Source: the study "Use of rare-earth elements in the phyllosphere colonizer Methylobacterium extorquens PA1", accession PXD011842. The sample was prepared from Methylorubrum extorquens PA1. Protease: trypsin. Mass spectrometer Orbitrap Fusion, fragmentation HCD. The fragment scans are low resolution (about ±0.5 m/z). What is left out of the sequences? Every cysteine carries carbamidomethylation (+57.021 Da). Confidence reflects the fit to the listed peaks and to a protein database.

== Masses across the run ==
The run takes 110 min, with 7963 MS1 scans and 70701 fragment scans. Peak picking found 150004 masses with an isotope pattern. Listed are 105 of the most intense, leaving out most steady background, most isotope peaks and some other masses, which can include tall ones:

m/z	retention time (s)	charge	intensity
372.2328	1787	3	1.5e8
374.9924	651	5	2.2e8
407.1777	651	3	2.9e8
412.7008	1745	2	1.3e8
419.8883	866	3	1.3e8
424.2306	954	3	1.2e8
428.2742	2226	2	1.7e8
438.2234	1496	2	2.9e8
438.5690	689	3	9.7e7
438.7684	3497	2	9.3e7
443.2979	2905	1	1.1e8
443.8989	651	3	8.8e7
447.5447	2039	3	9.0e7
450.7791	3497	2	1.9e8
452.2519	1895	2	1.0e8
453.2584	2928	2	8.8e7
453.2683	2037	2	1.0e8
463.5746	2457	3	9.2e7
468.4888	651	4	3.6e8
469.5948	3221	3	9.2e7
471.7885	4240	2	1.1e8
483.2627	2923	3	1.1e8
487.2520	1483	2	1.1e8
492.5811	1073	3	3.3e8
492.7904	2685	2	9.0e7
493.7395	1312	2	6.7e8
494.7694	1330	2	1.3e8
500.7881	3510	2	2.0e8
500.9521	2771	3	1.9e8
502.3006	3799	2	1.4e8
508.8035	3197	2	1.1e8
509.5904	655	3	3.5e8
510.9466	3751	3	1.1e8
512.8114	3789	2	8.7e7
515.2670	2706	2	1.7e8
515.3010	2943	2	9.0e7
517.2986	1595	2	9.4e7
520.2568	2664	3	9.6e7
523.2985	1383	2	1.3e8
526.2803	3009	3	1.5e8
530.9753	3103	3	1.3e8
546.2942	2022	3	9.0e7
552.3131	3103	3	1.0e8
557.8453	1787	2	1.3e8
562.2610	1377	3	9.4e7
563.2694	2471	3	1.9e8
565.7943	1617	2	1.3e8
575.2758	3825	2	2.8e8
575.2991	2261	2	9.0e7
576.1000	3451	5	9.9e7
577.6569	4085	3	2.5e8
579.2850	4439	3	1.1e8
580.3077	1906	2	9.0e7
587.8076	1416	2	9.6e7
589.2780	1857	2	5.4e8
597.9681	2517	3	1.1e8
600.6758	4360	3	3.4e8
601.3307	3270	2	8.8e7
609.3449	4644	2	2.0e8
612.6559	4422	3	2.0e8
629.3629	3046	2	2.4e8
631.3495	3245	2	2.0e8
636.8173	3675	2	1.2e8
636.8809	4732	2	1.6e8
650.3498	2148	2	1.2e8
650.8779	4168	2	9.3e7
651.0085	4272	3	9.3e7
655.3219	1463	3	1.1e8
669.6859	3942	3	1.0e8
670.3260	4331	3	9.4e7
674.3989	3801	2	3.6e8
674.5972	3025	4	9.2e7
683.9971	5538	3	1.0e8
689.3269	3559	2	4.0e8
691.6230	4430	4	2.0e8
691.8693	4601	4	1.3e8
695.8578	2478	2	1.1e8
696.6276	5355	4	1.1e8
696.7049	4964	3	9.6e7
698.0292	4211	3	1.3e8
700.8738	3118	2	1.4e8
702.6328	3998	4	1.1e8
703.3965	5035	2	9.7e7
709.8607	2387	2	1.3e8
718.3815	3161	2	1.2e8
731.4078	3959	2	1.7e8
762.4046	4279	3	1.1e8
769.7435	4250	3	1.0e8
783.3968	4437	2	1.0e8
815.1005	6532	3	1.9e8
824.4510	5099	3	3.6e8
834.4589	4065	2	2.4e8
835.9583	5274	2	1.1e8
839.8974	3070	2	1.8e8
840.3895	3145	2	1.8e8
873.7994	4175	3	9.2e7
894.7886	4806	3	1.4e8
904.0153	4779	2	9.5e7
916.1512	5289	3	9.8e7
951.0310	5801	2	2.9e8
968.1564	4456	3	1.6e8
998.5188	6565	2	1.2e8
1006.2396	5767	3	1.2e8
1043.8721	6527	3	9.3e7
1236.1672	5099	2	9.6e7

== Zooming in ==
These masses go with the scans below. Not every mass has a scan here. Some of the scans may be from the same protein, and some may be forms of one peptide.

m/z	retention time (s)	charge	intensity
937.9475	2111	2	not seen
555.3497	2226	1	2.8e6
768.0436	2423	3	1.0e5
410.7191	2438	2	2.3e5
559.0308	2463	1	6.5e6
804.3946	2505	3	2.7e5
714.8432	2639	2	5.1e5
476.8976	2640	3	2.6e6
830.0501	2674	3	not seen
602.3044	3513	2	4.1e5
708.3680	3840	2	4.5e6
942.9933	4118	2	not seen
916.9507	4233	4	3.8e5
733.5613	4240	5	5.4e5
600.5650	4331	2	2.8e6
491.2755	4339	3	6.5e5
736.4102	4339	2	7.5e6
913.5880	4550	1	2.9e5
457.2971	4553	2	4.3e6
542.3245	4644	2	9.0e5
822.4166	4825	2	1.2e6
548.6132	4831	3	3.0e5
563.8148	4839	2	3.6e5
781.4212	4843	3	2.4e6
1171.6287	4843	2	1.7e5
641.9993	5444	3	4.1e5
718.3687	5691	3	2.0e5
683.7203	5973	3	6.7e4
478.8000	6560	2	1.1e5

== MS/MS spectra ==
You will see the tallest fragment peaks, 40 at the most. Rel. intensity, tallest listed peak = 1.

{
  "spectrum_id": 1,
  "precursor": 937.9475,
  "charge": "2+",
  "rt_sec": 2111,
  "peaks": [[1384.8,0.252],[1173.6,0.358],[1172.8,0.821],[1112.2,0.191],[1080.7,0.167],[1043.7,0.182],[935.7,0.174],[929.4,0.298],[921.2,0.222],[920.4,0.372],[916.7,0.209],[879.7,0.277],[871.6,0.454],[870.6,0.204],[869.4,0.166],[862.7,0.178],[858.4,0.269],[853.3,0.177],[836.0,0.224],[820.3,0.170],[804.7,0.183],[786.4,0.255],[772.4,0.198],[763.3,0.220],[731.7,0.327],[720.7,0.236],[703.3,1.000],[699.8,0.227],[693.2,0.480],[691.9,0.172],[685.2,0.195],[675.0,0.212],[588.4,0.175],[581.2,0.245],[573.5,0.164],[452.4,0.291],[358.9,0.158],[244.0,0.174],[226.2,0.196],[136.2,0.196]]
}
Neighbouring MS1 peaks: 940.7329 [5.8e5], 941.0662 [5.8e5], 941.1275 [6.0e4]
Marked peaks: none
Possible sequences: no peptide assigned

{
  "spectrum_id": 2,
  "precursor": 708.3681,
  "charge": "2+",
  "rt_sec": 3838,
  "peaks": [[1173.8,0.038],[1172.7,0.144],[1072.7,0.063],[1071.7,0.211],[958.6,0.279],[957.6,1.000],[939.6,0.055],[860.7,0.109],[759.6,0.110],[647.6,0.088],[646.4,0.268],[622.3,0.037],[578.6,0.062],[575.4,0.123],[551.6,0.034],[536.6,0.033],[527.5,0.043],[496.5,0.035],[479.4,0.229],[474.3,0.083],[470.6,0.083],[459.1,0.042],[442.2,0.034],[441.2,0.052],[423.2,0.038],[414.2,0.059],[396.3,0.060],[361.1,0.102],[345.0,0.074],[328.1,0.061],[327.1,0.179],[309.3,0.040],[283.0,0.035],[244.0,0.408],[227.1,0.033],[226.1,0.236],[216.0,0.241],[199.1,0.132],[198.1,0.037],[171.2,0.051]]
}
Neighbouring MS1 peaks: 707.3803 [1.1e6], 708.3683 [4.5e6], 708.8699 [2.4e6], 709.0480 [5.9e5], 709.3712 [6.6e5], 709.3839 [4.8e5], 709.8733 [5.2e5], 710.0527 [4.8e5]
Marked peaks: a2 (216.0), b2-H2O (226.1), b2 (244.0), b3-H2O (327.1), y2 (361.1), b4-H2O (441.2), b4 (459.1), y3 (474.3), y8^2 (479.4), y9-H2O^2 (527.5), y9^2 (536.6), y4 (575.4), y5 (646.4), y6 (759.6), y7 (860.7), y8-H2O (939.6), y8 (957.6), y8+i (958.6), y9 (1071.7), y9+i (1072.7), y10 (1172.7), y10+i (1173.8)
Possible sequences:
1. NETNPTLATIWR: almost certain, 99%
Protein: Helix-turn-helix transcriptional regulator (BK022_13645, A0A1S1P4R0, Methylorubrum extorquens)

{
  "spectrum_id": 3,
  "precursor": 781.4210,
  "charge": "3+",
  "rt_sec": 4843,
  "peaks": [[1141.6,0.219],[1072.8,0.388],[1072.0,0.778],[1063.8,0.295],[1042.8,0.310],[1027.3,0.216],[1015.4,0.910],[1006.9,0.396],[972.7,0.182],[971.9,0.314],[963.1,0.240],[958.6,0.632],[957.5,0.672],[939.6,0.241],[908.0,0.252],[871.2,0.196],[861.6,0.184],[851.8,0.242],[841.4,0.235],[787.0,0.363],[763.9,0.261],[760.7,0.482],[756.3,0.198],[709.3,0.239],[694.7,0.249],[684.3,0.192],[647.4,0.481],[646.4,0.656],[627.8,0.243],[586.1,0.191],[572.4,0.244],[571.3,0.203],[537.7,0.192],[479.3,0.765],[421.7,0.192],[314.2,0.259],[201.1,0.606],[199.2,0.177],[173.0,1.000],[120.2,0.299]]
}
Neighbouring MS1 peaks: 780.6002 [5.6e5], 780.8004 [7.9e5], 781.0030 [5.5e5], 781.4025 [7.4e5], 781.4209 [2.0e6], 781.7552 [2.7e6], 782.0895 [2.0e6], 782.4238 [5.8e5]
Relative to scan 2, the neutral mass is about 926.52 Da heavier. Shared peaks include that scan's y5, y8 and y8^2.
Marked peaks: a2 (173.0), b2 (201.1), b3 (314.2), y8^2 (479.3), b10^2 (586.1), y5 (646.4), b12-H2O^2 (684.3), y8-H2O (939.6), y8 (957.5), y16^2 (971.9), y17^2 (1015.4), y18^2 (1072.0)
Possible sequences:
1. SIISQIERNETNPTLATIWR: highly likely, 90%
Protein: Helix-turn-helix transcriptional regulator (BK022_13645, A0A1S1P4R0, Methylorubrum extorquens)

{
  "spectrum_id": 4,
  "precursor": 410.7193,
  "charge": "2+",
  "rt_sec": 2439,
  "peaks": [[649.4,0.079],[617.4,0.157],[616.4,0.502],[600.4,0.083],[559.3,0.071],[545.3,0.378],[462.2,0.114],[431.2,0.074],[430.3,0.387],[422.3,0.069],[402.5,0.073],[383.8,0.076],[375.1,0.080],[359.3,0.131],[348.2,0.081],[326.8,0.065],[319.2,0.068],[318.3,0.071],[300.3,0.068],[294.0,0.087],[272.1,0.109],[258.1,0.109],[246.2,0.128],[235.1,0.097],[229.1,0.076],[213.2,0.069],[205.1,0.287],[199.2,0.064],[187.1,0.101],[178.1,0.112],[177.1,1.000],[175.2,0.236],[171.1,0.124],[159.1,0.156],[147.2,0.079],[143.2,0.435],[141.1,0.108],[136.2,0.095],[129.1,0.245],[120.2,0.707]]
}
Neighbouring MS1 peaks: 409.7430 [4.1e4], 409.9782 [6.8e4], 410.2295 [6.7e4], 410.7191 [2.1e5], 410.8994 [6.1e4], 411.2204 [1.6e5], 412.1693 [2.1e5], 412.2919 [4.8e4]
Marked peaks: Imm-F (120.2), y1 (175.2), a2 (177.1), b2-H2O (187.1), b2 (205.1), y2-NH3 (229.1), y2 (246.2), b3-H2O (258.1), y3 (359.3), y4 (430.3), y4+i (431.2), b5 (462.2), y5 (545.3), y6 (616.4), y6+i (617.4)
Possible sequences:
1. GFADAIAR: almost certain, 99%
Protein: Indole-3-glycerol phosphate synthase (trpC, B7KUW0, Methylorubrum extorquens)

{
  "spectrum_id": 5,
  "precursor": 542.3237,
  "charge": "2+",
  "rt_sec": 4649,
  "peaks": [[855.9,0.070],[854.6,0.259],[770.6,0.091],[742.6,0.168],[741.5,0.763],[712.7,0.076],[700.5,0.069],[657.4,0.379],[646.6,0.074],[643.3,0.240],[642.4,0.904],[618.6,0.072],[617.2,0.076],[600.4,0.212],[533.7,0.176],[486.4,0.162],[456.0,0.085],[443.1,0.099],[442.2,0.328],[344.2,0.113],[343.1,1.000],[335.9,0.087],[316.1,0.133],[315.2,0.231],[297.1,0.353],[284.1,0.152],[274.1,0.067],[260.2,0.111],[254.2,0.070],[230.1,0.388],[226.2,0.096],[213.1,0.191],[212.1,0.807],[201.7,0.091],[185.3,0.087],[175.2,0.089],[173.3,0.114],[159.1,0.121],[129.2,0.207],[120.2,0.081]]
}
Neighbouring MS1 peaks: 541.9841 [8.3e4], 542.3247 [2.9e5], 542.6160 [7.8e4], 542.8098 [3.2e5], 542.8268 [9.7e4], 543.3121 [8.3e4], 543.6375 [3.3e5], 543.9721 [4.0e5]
Marked peaks: none
Possible sequences: no peptide assigned

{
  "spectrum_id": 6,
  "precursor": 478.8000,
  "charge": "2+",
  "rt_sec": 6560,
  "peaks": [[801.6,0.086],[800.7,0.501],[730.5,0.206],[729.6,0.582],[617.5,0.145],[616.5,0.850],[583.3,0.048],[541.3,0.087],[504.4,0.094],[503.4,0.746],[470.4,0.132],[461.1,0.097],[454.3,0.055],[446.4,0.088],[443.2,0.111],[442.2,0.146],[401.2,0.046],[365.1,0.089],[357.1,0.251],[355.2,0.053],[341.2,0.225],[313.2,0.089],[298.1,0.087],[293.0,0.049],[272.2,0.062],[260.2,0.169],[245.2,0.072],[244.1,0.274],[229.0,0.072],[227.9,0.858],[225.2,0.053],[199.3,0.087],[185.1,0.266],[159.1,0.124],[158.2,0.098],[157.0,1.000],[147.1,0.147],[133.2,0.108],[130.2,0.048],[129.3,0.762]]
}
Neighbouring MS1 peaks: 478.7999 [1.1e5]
Marked peaks: a1 (129.3), y1 (147.1), b1 (157.0), Imm-W (159.1), b2 (227.9), y2 (260.2), a3 (313.2), b3 (341.2), y3 (446.4), b4 (454.3), y4 (503.4), y4+i (504.4), y5 (616.5), y5+i (617.5), y6 (729.6), y6+i (730.5), y7 (800.7), y7+i (801.6)
Possible sequences:
1. [Carbamyl]-LAIIGWIK: highly likely, 85%
Protein: Helix-turn-helix transcriptional regulator (BK022_13645, A0A1S1P4R0, Methylorubrum extorquens)

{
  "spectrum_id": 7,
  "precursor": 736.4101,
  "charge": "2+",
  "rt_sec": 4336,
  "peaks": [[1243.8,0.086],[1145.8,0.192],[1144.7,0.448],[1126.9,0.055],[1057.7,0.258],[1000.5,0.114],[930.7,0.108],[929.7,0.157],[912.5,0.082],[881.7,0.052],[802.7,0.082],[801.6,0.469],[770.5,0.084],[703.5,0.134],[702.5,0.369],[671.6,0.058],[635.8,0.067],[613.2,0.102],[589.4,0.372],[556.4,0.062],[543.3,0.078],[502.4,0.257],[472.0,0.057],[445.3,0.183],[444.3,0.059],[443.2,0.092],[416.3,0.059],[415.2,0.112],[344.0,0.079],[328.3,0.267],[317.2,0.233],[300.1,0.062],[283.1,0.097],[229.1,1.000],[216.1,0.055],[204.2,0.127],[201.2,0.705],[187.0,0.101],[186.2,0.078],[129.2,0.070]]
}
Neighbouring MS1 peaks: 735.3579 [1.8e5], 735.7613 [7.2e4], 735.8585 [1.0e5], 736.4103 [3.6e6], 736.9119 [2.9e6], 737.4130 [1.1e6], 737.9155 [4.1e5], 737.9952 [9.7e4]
Marked peaks: y1-H2O (129.2), y2-H2O (186.2), a2 (201.2), y2 (204.2), b2 (229.1), y3 (317.2), b3 (328.3), b4 (415.2), y4 (445.3), y5 (502.4), b6 (543.3), y6 (589.4), b7 (671.6), y7 (702.5), y7+i (703.5), b8 (770.5), y8 (801.6), y8+i (802.7), y9-NH3 (912.5), y9 (929.7), y9+i (930.7), y10 (1000.5), y11 (1057.7), y12 (1144.7), y12+i (1145.8), y13 (1243.8)
Possible sequences:
1. DLVSGAQVLSGQLGK: almost certain, 99%
Protein: Helix-turn-helix transcriptional regulator (BK022_13645, A0A1S1P4R0, Methylorubrum extorquens)

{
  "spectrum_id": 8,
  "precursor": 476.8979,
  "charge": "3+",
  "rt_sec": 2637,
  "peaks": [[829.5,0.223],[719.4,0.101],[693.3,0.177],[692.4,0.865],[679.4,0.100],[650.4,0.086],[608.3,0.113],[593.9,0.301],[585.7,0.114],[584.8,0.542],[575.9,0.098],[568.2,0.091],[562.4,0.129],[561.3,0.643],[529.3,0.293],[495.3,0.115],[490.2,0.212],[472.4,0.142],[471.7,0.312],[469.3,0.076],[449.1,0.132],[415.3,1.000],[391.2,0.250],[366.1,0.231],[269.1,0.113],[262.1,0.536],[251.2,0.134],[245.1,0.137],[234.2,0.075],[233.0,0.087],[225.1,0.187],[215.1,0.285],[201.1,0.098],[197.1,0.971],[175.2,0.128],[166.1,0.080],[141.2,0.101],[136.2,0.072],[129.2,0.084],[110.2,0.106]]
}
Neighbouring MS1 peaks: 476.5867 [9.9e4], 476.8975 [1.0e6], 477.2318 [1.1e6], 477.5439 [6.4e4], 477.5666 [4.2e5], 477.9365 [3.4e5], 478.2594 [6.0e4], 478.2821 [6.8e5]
Marked peaks: Imm-H (110.2), y1 (175.2), a2 (215.1), b2-H2O (225.1), y2-NH3 (245.1), y2 (262.1), y3 (391.2), y7^2 (415.3), b4-H2O (469.3), y8^2 (471.7), y4 (490.2), y9^2 (529.3), y5 (561.3), y5+i (562.4), y10^2 (593.9), y11^2 (650.4), y6 (692.4), y6+i (693.3), b6-H2O (719.4), y7 (829.5)
Possible sequences:
1. ELEDIHMAVESR: almost certain, 99%
Protein: Argininosuccinate lyase (argH, A9W714, Methylorubrum extorquens)

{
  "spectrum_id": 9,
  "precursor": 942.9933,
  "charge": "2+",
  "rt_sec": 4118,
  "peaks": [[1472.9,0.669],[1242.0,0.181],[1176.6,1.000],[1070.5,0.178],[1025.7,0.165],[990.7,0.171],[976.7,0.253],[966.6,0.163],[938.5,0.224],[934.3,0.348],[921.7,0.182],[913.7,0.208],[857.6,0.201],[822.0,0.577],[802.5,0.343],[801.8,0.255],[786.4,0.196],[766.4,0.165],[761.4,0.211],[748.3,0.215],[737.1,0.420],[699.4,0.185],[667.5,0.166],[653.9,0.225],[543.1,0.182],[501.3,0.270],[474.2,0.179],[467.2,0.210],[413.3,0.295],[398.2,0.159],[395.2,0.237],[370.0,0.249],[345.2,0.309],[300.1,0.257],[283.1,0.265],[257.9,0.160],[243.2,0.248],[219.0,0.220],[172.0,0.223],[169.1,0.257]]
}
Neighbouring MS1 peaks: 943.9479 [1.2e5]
Marked peaks: b2 (243.2), y6 (667.5), y7-H2O (748.3), y7 (766.4), y17^2 (822.0), b10 (921.7), precursor-H2O^2 (934.3), y11 (1176.6)
Possible sequences:
1. LEPALGGAPDVVVYNASGR: highly likely, 90%
Protein: Short-chain dehydrogenase/reductase SDR (Mchl_4178, B7L150, Methylorubrum extorquens)

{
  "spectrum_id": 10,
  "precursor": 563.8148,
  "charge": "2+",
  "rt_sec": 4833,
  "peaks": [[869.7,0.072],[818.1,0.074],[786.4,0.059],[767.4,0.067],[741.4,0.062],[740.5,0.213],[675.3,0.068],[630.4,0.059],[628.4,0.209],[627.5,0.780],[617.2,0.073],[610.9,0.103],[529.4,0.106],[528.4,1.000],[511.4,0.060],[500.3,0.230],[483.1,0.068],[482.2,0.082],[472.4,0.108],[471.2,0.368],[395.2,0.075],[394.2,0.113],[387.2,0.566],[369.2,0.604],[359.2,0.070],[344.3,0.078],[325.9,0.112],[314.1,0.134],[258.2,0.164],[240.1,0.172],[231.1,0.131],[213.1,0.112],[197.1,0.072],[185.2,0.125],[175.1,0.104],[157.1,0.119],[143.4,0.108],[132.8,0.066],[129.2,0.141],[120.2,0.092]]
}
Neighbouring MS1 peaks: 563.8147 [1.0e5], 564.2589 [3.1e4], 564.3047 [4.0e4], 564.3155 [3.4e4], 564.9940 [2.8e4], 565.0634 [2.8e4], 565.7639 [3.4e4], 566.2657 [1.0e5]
Marked peaks: a1 (129.2), b1 (157.1), y1 (175.1), b2-H2O (240.1), b2 (258.2), y7^2 (314.1), a3 (359.2), b3-H2O (369.2), b3 (387.2), y5 (471.2), y5+i (472.4), b4-H2O (482.2), b4 (500.3), y6-NH3 (511.4), y6 (528.4), y6+i (529.4), y7 (627.5), y7+i (628.4), y8 (740.5), y8+i (741.4)
Possible sequences:
1. [Carbamyl]-LTEIVGPAAGR: highly likely, 85%
Protein: Argininosuccinate lyase (argH, A9W714, Methylorubrum extorquens)

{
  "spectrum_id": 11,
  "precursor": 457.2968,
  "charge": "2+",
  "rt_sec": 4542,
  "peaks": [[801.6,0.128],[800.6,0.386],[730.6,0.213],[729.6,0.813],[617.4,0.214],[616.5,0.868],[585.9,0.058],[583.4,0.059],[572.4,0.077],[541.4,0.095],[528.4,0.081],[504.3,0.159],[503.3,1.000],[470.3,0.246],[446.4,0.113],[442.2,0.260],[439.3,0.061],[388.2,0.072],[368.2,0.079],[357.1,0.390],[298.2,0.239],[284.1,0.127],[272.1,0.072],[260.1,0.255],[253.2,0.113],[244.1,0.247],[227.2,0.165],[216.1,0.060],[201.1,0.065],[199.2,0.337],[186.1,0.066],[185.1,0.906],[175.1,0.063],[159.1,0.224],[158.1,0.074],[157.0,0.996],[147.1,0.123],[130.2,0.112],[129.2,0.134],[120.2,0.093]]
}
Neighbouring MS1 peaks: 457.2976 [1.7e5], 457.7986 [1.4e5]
Relative to scan 6, this peptide measures about 43.01 Da lighter. Recurring here: that scan's y1, y2, y3, y4, y5, y6 and y7. Moved by the same mass: that scan's b2 to 185.1, b3 to 298.2.
Marked peaks: y1-H2O (129.2), y1 (147.1), a2 (157.0), Imm-W (159.1), b2 (185.1), y2 (260.1), b3 (298.2), y3 (446.4), y4 (503.3), y4+i (504.3), y5 (616.5), y5+i (617.4), y6 (729.6), y6+i (730.6), y7 (800.6), y7+i (801.6)
Possible sequences:
1. LAIIGWIK: almost certain, 99%
Protein: Helix-turn-helix transcriptional regulator (BK022_13645, A0A1S1P4R0, Methylorubrum extorquens)

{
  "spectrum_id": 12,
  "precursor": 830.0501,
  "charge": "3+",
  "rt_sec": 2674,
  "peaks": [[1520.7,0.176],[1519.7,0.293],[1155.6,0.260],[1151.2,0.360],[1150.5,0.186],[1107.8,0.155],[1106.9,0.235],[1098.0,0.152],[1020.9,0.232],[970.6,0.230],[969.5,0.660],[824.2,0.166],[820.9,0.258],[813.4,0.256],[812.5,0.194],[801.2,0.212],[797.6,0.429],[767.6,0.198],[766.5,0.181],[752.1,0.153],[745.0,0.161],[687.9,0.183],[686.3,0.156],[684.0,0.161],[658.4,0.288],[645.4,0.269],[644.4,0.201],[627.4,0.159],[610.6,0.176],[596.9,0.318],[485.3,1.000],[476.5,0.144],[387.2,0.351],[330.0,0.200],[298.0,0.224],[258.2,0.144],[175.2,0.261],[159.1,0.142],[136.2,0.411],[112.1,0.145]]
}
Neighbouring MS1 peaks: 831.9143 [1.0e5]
Marked peaks: Imm-W (159.1), y1 (175.2), b3-H2O or y4^2 (258.2), y3 (387.2), y9^2 (485.3), b11^2 (610.6), b12-H2O^2 (658.4), y6 (686.3), y21^3 (767.6), y22^3 (801.2), precursor-H2O^3 (824.2), y9 (969.5), y9+i (970.6), y18^2 (1020.9), y20-H2O^2 (1098.0), y20^2 (1106.9), y21^2 (1150.5), y11 (1155.6), b14 (1519.7), b14+i (1520.7)
Possible sequences:
1. STSGDDVTRDWLGEPGENGKPDR: almost certain, 99%
Protein: ATPase (KEC54_01145, A0AAX3WG06, Methylorubrum extorquens)

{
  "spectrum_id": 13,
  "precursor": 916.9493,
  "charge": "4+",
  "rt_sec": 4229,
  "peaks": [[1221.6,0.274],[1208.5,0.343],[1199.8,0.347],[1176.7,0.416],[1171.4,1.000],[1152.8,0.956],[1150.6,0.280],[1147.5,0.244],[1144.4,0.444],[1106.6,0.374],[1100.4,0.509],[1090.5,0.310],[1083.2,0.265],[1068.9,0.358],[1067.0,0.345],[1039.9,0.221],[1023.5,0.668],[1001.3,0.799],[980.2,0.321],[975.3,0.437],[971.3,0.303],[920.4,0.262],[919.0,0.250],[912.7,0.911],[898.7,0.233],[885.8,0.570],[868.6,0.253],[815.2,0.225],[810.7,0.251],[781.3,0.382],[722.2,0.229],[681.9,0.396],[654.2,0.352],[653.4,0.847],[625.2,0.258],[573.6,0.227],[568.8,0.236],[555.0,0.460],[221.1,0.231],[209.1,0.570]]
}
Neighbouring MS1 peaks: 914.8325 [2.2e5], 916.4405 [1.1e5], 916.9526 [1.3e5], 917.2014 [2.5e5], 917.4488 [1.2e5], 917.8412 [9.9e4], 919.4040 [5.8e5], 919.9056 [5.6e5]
Marked peaks: b2 (209.1), b11^2 (568.8), b12^2 (625.2), y11^2 (681.9), precursor-H2O^4 (912.7), y17^2 (1001.3), y27^3 (1023.5), b21^2 (1083.2), y29^3 or y19^2 (1100.4), y20^2 (1144.4), y32^3 (1176.7), y21^2 (1208.5), a12 (1221.6)
Possible sequences:
1. HAGTVMPGFTHLQ[Deamidated]SAQPVTFGHHCLAYVEMLAR: less likely, 10%
2. HAGTVMPGFTHLQSAQ[Deamidated]PVTFGHHCLAYVEMLAR: less likely, 10%
3. HAGTVMPGFTHLQSAQPVTFGHHCLAYVEMLAR selected as M+1: less likely, 10%
Protein: Argininosuccinate lyase (argH, A9W714, Methylorubrum extorquens), if the peptide is right

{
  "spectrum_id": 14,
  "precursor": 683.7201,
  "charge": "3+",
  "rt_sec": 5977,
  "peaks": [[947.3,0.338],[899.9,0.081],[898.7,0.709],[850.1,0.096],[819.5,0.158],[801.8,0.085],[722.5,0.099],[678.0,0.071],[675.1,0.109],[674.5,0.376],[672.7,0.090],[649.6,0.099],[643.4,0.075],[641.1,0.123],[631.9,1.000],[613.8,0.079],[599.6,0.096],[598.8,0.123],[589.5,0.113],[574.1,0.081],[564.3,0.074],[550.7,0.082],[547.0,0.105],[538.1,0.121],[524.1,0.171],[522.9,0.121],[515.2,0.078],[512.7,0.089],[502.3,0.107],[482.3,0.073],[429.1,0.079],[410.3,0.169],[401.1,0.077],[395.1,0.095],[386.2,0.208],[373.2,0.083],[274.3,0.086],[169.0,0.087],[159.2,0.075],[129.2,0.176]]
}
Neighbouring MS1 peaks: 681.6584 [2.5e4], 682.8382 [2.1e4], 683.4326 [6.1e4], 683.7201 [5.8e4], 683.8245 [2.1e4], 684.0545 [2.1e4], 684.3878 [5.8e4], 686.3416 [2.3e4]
Marked peaks: a1 (129.2), y4-NH3 (401.1), b3 (410.3), b10-H2O^2 (502.3), y10^2 (515.2), y11^2 (550.7), y5 (574.1), b12^2 (589.5), y19^3 (631.9), b14^2 (674.5), precursor-H2O^3 (678.0), y18^2 (898.7), y19^2 (947.3)
Possible sequences:
1. RPRLAGEAVAVGGLQRDAGR: about even, 45%
Protein: Uncharacterized protein (BK022_21455, A0A1S1P0D6, Methylorubrum extorquens), if the peptide is right

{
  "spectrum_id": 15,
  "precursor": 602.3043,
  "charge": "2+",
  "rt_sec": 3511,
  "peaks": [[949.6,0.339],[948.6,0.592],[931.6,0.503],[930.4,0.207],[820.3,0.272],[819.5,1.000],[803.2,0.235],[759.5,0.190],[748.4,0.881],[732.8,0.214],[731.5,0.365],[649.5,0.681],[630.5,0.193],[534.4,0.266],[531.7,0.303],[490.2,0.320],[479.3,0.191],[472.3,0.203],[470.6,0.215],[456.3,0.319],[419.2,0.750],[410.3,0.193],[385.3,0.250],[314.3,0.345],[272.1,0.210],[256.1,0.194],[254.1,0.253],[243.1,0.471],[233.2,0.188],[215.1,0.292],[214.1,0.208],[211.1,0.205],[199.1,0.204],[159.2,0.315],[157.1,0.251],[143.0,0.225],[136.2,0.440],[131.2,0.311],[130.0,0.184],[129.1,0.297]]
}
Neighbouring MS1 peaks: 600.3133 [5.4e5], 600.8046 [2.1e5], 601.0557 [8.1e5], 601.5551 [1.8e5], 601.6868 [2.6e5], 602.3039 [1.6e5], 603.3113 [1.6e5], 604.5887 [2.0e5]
Marked peaks: b2 (143.0), y1-H2O (157.1), b3 (256.1), b4 (385.3), y7^2 (410.3), y3 (419.2), b5 (456.3), y9^2 (531.7), y4 (534.4), y5 (649.5), y6 (748.4), y7 (819.5), y7+i (820.3), y8-H2O (930.4), y8 (948.6), y8+i (949.6)
Possible sequences:
1. AAIEAVDDPFR: almost certain, 99%
Protein: ATPase (KEC54_01145, A0AAX3WG06, Methylorubrum extorquens)

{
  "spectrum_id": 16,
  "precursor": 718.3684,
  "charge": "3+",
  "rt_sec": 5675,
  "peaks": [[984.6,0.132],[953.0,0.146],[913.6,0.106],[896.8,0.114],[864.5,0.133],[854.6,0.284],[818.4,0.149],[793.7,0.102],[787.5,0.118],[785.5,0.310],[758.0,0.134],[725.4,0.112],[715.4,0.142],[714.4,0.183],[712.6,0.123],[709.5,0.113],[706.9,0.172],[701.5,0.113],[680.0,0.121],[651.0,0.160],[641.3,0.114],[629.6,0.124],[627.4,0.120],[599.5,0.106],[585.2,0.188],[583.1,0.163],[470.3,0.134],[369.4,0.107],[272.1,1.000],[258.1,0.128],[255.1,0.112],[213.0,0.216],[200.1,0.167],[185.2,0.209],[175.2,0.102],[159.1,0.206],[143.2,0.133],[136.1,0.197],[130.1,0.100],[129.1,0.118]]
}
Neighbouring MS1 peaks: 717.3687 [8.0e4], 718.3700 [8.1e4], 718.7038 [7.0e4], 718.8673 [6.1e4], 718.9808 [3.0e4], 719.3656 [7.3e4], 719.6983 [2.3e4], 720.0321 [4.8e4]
Marked peaks: Imm-W (159.1), y1 (175.2), a2 (185.2), b2 (213.0), y2 (272.1), b5 (470.3), b11^2 (585.2), y5 (599.5), precursor-H2O^3 (712.6), y6 (714.4), b8 (725.4), y7 (785.5), b16-H2O^2 (818.4), b9 (854.6), y8 (913.6), y9 (984.6)
Possible sequences:
1. VLGEALAAEWEAQADVIDPR: almost certain, 99%
Protein: ATPase (KEC54_01145, A0AAX3WG06, Methylorubrum extorquens)

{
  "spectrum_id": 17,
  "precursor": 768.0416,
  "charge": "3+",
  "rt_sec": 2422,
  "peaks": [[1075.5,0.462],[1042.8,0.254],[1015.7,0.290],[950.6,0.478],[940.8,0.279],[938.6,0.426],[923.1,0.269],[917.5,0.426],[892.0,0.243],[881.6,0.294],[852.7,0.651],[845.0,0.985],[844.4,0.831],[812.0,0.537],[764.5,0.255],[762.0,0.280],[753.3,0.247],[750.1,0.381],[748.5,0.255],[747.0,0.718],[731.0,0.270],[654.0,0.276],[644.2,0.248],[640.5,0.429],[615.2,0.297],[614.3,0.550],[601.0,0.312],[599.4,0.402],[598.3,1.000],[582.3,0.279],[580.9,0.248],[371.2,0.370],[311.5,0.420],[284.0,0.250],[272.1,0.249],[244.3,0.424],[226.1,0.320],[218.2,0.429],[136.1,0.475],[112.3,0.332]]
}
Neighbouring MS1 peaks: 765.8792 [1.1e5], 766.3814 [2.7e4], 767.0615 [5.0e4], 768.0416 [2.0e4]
Marked peaks: y2 (218.2), b6 (598.3), b6+i (599.4), y6 or y12^2 (614.3), b12^2 (644.2), precursor-H2O^3 (762.0), b16^2 (844.4), y16^2 (852.7), b9 (938.6), b18^2 (950.6), b20^2 (1042.8), b10 (1075.5)
Possible sequences:
1. SAARPDPQDHPDATLDPDAIAK selected as M+1: more likely than not, 80%

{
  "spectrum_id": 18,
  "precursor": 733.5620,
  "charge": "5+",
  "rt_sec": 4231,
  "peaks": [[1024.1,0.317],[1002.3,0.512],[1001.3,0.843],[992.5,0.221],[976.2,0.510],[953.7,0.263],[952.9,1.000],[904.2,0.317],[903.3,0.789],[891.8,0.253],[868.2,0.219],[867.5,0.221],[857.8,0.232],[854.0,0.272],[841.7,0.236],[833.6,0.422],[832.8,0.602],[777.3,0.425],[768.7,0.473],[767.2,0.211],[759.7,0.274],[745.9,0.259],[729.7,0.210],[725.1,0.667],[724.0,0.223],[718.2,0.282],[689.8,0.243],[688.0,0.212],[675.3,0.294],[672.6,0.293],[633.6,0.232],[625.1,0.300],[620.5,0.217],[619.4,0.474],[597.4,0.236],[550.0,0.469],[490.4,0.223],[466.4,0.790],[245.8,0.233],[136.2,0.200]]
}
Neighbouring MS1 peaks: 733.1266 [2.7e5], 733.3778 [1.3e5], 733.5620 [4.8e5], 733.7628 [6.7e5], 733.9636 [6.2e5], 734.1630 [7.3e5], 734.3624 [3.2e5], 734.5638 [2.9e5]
Marked peaks: Imm-Y (136.2), y4^2 (245.8), b5 (466.4), y4 (490.4), b6 (597.4), y5 (619.4), y5+i (620.5), b13^2 (689.8), y6 (718.2), b15^2 (768.7), b16^2 (832.8), b24^3 (867.5), y15^2 (903.3), y16^2 (952.9), y17^2 (1001.3)
Possible sequences:
1. HAGTVMPGFTHLQSAQPVTFGHHCLAYVEMLAR: highly likely, 90%
Protein: Argininosuccinate lyase (argH, A9W714, Methylorubrum extorquens)

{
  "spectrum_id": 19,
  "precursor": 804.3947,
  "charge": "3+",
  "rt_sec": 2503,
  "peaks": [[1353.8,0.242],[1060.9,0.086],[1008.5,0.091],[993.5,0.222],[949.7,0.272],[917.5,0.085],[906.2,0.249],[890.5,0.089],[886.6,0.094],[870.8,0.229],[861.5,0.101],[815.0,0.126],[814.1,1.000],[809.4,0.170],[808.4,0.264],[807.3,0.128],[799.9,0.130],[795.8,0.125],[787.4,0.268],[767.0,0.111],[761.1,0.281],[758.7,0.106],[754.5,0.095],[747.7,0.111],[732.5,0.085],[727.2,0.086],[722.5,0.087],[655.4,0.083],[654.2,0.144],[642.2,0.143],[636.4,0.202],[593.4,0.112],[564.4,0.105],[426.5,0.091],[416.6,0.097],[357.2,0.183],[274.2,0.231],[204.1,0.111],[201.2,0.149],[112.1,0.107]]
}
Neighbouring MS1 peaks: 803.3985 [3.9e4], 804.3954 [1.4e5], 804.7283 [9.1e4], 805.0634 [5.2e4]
Marked peaks: none
Possible sequences: no reliable match

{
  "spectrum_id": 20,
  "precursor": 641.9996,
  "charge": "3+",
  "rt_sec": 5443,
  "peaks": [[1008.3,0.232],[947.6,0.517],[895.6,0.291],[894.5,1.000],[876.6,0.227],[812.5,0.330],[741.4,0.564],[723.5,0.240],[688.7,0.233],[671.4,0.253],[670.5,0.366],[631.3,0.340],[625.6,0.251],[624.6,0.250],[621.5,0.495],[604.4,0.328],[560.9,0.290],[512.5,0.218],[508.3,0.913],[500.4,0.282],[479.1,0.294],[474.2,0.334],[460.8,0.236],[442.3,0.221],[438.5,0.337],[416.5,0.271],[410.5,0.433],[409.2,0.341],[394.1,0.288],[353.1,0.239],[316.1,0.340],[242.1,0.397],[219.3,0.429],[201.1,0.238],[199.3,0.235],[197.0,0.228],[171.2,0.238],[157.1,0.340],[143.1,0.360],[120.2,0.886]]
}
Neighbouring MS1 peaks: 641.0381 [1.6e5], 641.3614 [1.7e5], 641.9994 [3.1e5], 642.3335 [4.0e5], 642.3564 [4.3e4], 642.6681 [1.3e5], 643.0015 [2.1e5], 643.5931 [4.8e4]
Marked peaks: Imm-F (120.2), b2 (143.1), y1-H2O or b4^2 (157.1), b3 (242.1), y3 (409.2), b5 (442.3), y4 (508.3), y5-NH3 (604.4), y5 (621.5), b8-H2O (723.5), b8 (741.4), b9 (812.5), y8-H2O (876.6), y8 (894.5), y8+i (895.6)
Possible sequences:
1. AAVAEDLAAFAGTDLVAYR: almost certain, 99%
Protein: ATPase (KEC54_01145, A0AAX3WG06, Methylorubrum extorquens)

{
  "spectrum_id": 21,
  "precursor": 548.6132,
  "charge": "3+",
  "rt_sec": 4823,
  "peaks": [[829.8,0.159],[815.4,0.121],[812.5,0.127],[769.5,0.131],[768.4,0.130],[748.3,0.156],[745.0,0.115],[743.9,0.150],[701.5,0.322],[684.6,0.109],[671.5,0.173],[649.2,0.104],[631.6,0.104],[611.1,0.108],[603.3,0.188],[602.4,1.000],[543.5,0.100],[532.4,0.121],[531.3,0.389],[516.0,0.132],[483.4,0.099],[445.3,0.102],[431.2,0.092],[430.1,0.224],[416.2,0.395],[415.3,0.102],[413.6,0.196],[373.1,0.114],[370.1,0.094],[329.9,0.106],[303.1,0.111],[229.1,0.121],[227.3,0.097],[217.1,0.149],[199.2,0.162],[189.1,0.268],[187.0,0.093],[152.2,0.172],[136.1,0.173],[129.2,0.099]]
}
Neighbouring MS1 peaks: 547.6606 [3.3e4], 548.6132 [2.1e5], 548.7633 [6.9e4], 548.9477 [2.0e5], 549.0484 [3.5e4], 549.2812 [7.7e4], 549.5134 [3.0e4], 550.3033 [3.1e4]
Marked peaks: y2^2 (152.2), a2 (189.1), b2 (217.1), y2 (303.1), y7^2 (415.3), y3 (416.2), b4 (445.3), y4 (531.3), y4+i (532.4), y5 (602.4), y5+i (603.3), b13^2 (671.5), y6 (701.5), b8 (815.4)
Possible sequences:
1. DTLDALDAQVADLQR: almost certain, 99%
Protein: Argininosuccinate lyase (argH, A9W714, Methylorubrum extorquens)

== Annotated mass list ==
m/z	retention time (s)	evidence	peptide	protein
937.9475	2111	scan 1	unassigned	-
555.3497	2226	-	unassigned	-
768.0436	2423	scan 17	SAARPDPQDHPDATLDPDAIAK selected as M+1 (uncertain)	-
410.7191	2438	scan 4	GFADAIAR	trpC
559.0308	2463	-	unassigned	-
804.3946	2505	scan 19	unassigned	-
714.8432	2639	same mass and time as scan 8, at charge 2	ELEDIHMAVESR	argH
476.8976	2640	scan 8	ELEDIHMAVESR	argH
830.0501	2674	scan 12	STSGDDVTRDWLGEPGENGKPDR	ATPase (A0AAX3WG06)
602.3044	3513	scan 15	AAIEAVDDPFR	ATPase (A0AAX3WG06)
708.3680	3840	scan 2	NETNPTLATIWR	Helix-turn-helix transcriptional regulator (A0A1S1P4R0)
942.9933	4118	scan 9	LEPALGGAPDVVVYNASGR	Short-chain dehydrogenase/reductase SDR (B7L150)
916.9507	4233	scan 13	HAGTVMPGFTHLQ[Deamidated]SAQPVTFGHHCLAYVEMLAR (only a guess)	argH, if the peptide is right
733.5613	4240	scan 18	HAGTVMPGFTHLQSAQPVTFGHHCLAYVEMLAR	argH
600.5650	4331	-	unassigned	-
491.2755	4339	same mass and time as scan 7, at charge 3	DLVSGAQVLSGQLGK	Helix-turn-helix transcriptional regulator (A0A1S1P4R0)
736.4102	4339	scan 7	DLVSGAQVLSGQLGK	Helix-turn-helix transcriptional regulator (A0A1S1P4R0)
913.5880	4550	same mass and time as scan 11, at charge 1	LAIIGWIK	Helix-turn-helix transcriptional regulator (A0A1S1P4R0)
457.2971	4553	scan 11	LAIIGWIK	Helix-turn-helix transcriptional regulator (A0A1S1P4R0)
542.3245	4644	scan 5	unassigned	-
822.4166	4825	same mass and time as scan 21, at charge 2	DTLDALDAQVADLQR	argH
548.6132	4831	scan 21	DTLDALDAQVADLQR	argH
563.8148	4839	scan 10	[Carbamyl]-LTEIVGPAAGR	argH
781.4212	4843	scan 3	SIISQIERNETNPTLATIWR	Helix-turn-helix transcriptional regulator (A0A1S1P4R0)
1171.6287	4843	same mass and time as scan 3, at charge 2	SIISQIERNETNPTLATIWR	Helix-turn-helix transcriptional regulator (A0A1S1P4R0)
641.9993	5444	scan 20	AAVAEDLAAFAGTDLVAYR	ATPase (A0AAX3WG06)
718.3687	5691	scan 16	VLGEALAAEWEAQADVIDPR	ATPase (A0AAX3WG06)
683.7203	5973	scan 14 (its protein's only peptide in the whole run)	RPRLAGEAVAVGGLQRDAGR (only a guess)	Uncharacterized protein (A0A1S1P0D6), if the peptide is right (rests on one peptide)
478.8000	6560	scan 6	[Carbamyl]-LAIIGWIK	Helix-turn-helix transcriptional regulator (A0A1S1P4R0)

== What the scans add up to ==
- Scans 2, 3, 6, 7 and 11: 4 peptides of Helix-turn-helix transcriptional regulator (BK022_13645, A0A1S1P4R0, Methylorubrum extorquens). These scans cover residues 15-29, 54-73 and 115-122 of its 209 residues.
- Scans 8, 10, 18 and 21: 4 peptides of Argininosuccinate lyase (argH, A9W714, Methylorubrum extorquens). These scans cover residues 81-103, 124-138 and 147-179 of its 463 residues. Scan 13 may belong here too.
- Scans 12, 15, 16 and 20: 4 peptides of ATPase (KEC54_01145, A0AAX3WG06, Methylorubrum extorquens). These scans cover residues 2-24, 76-95, 115-133 and 184-194 of its 267 residues.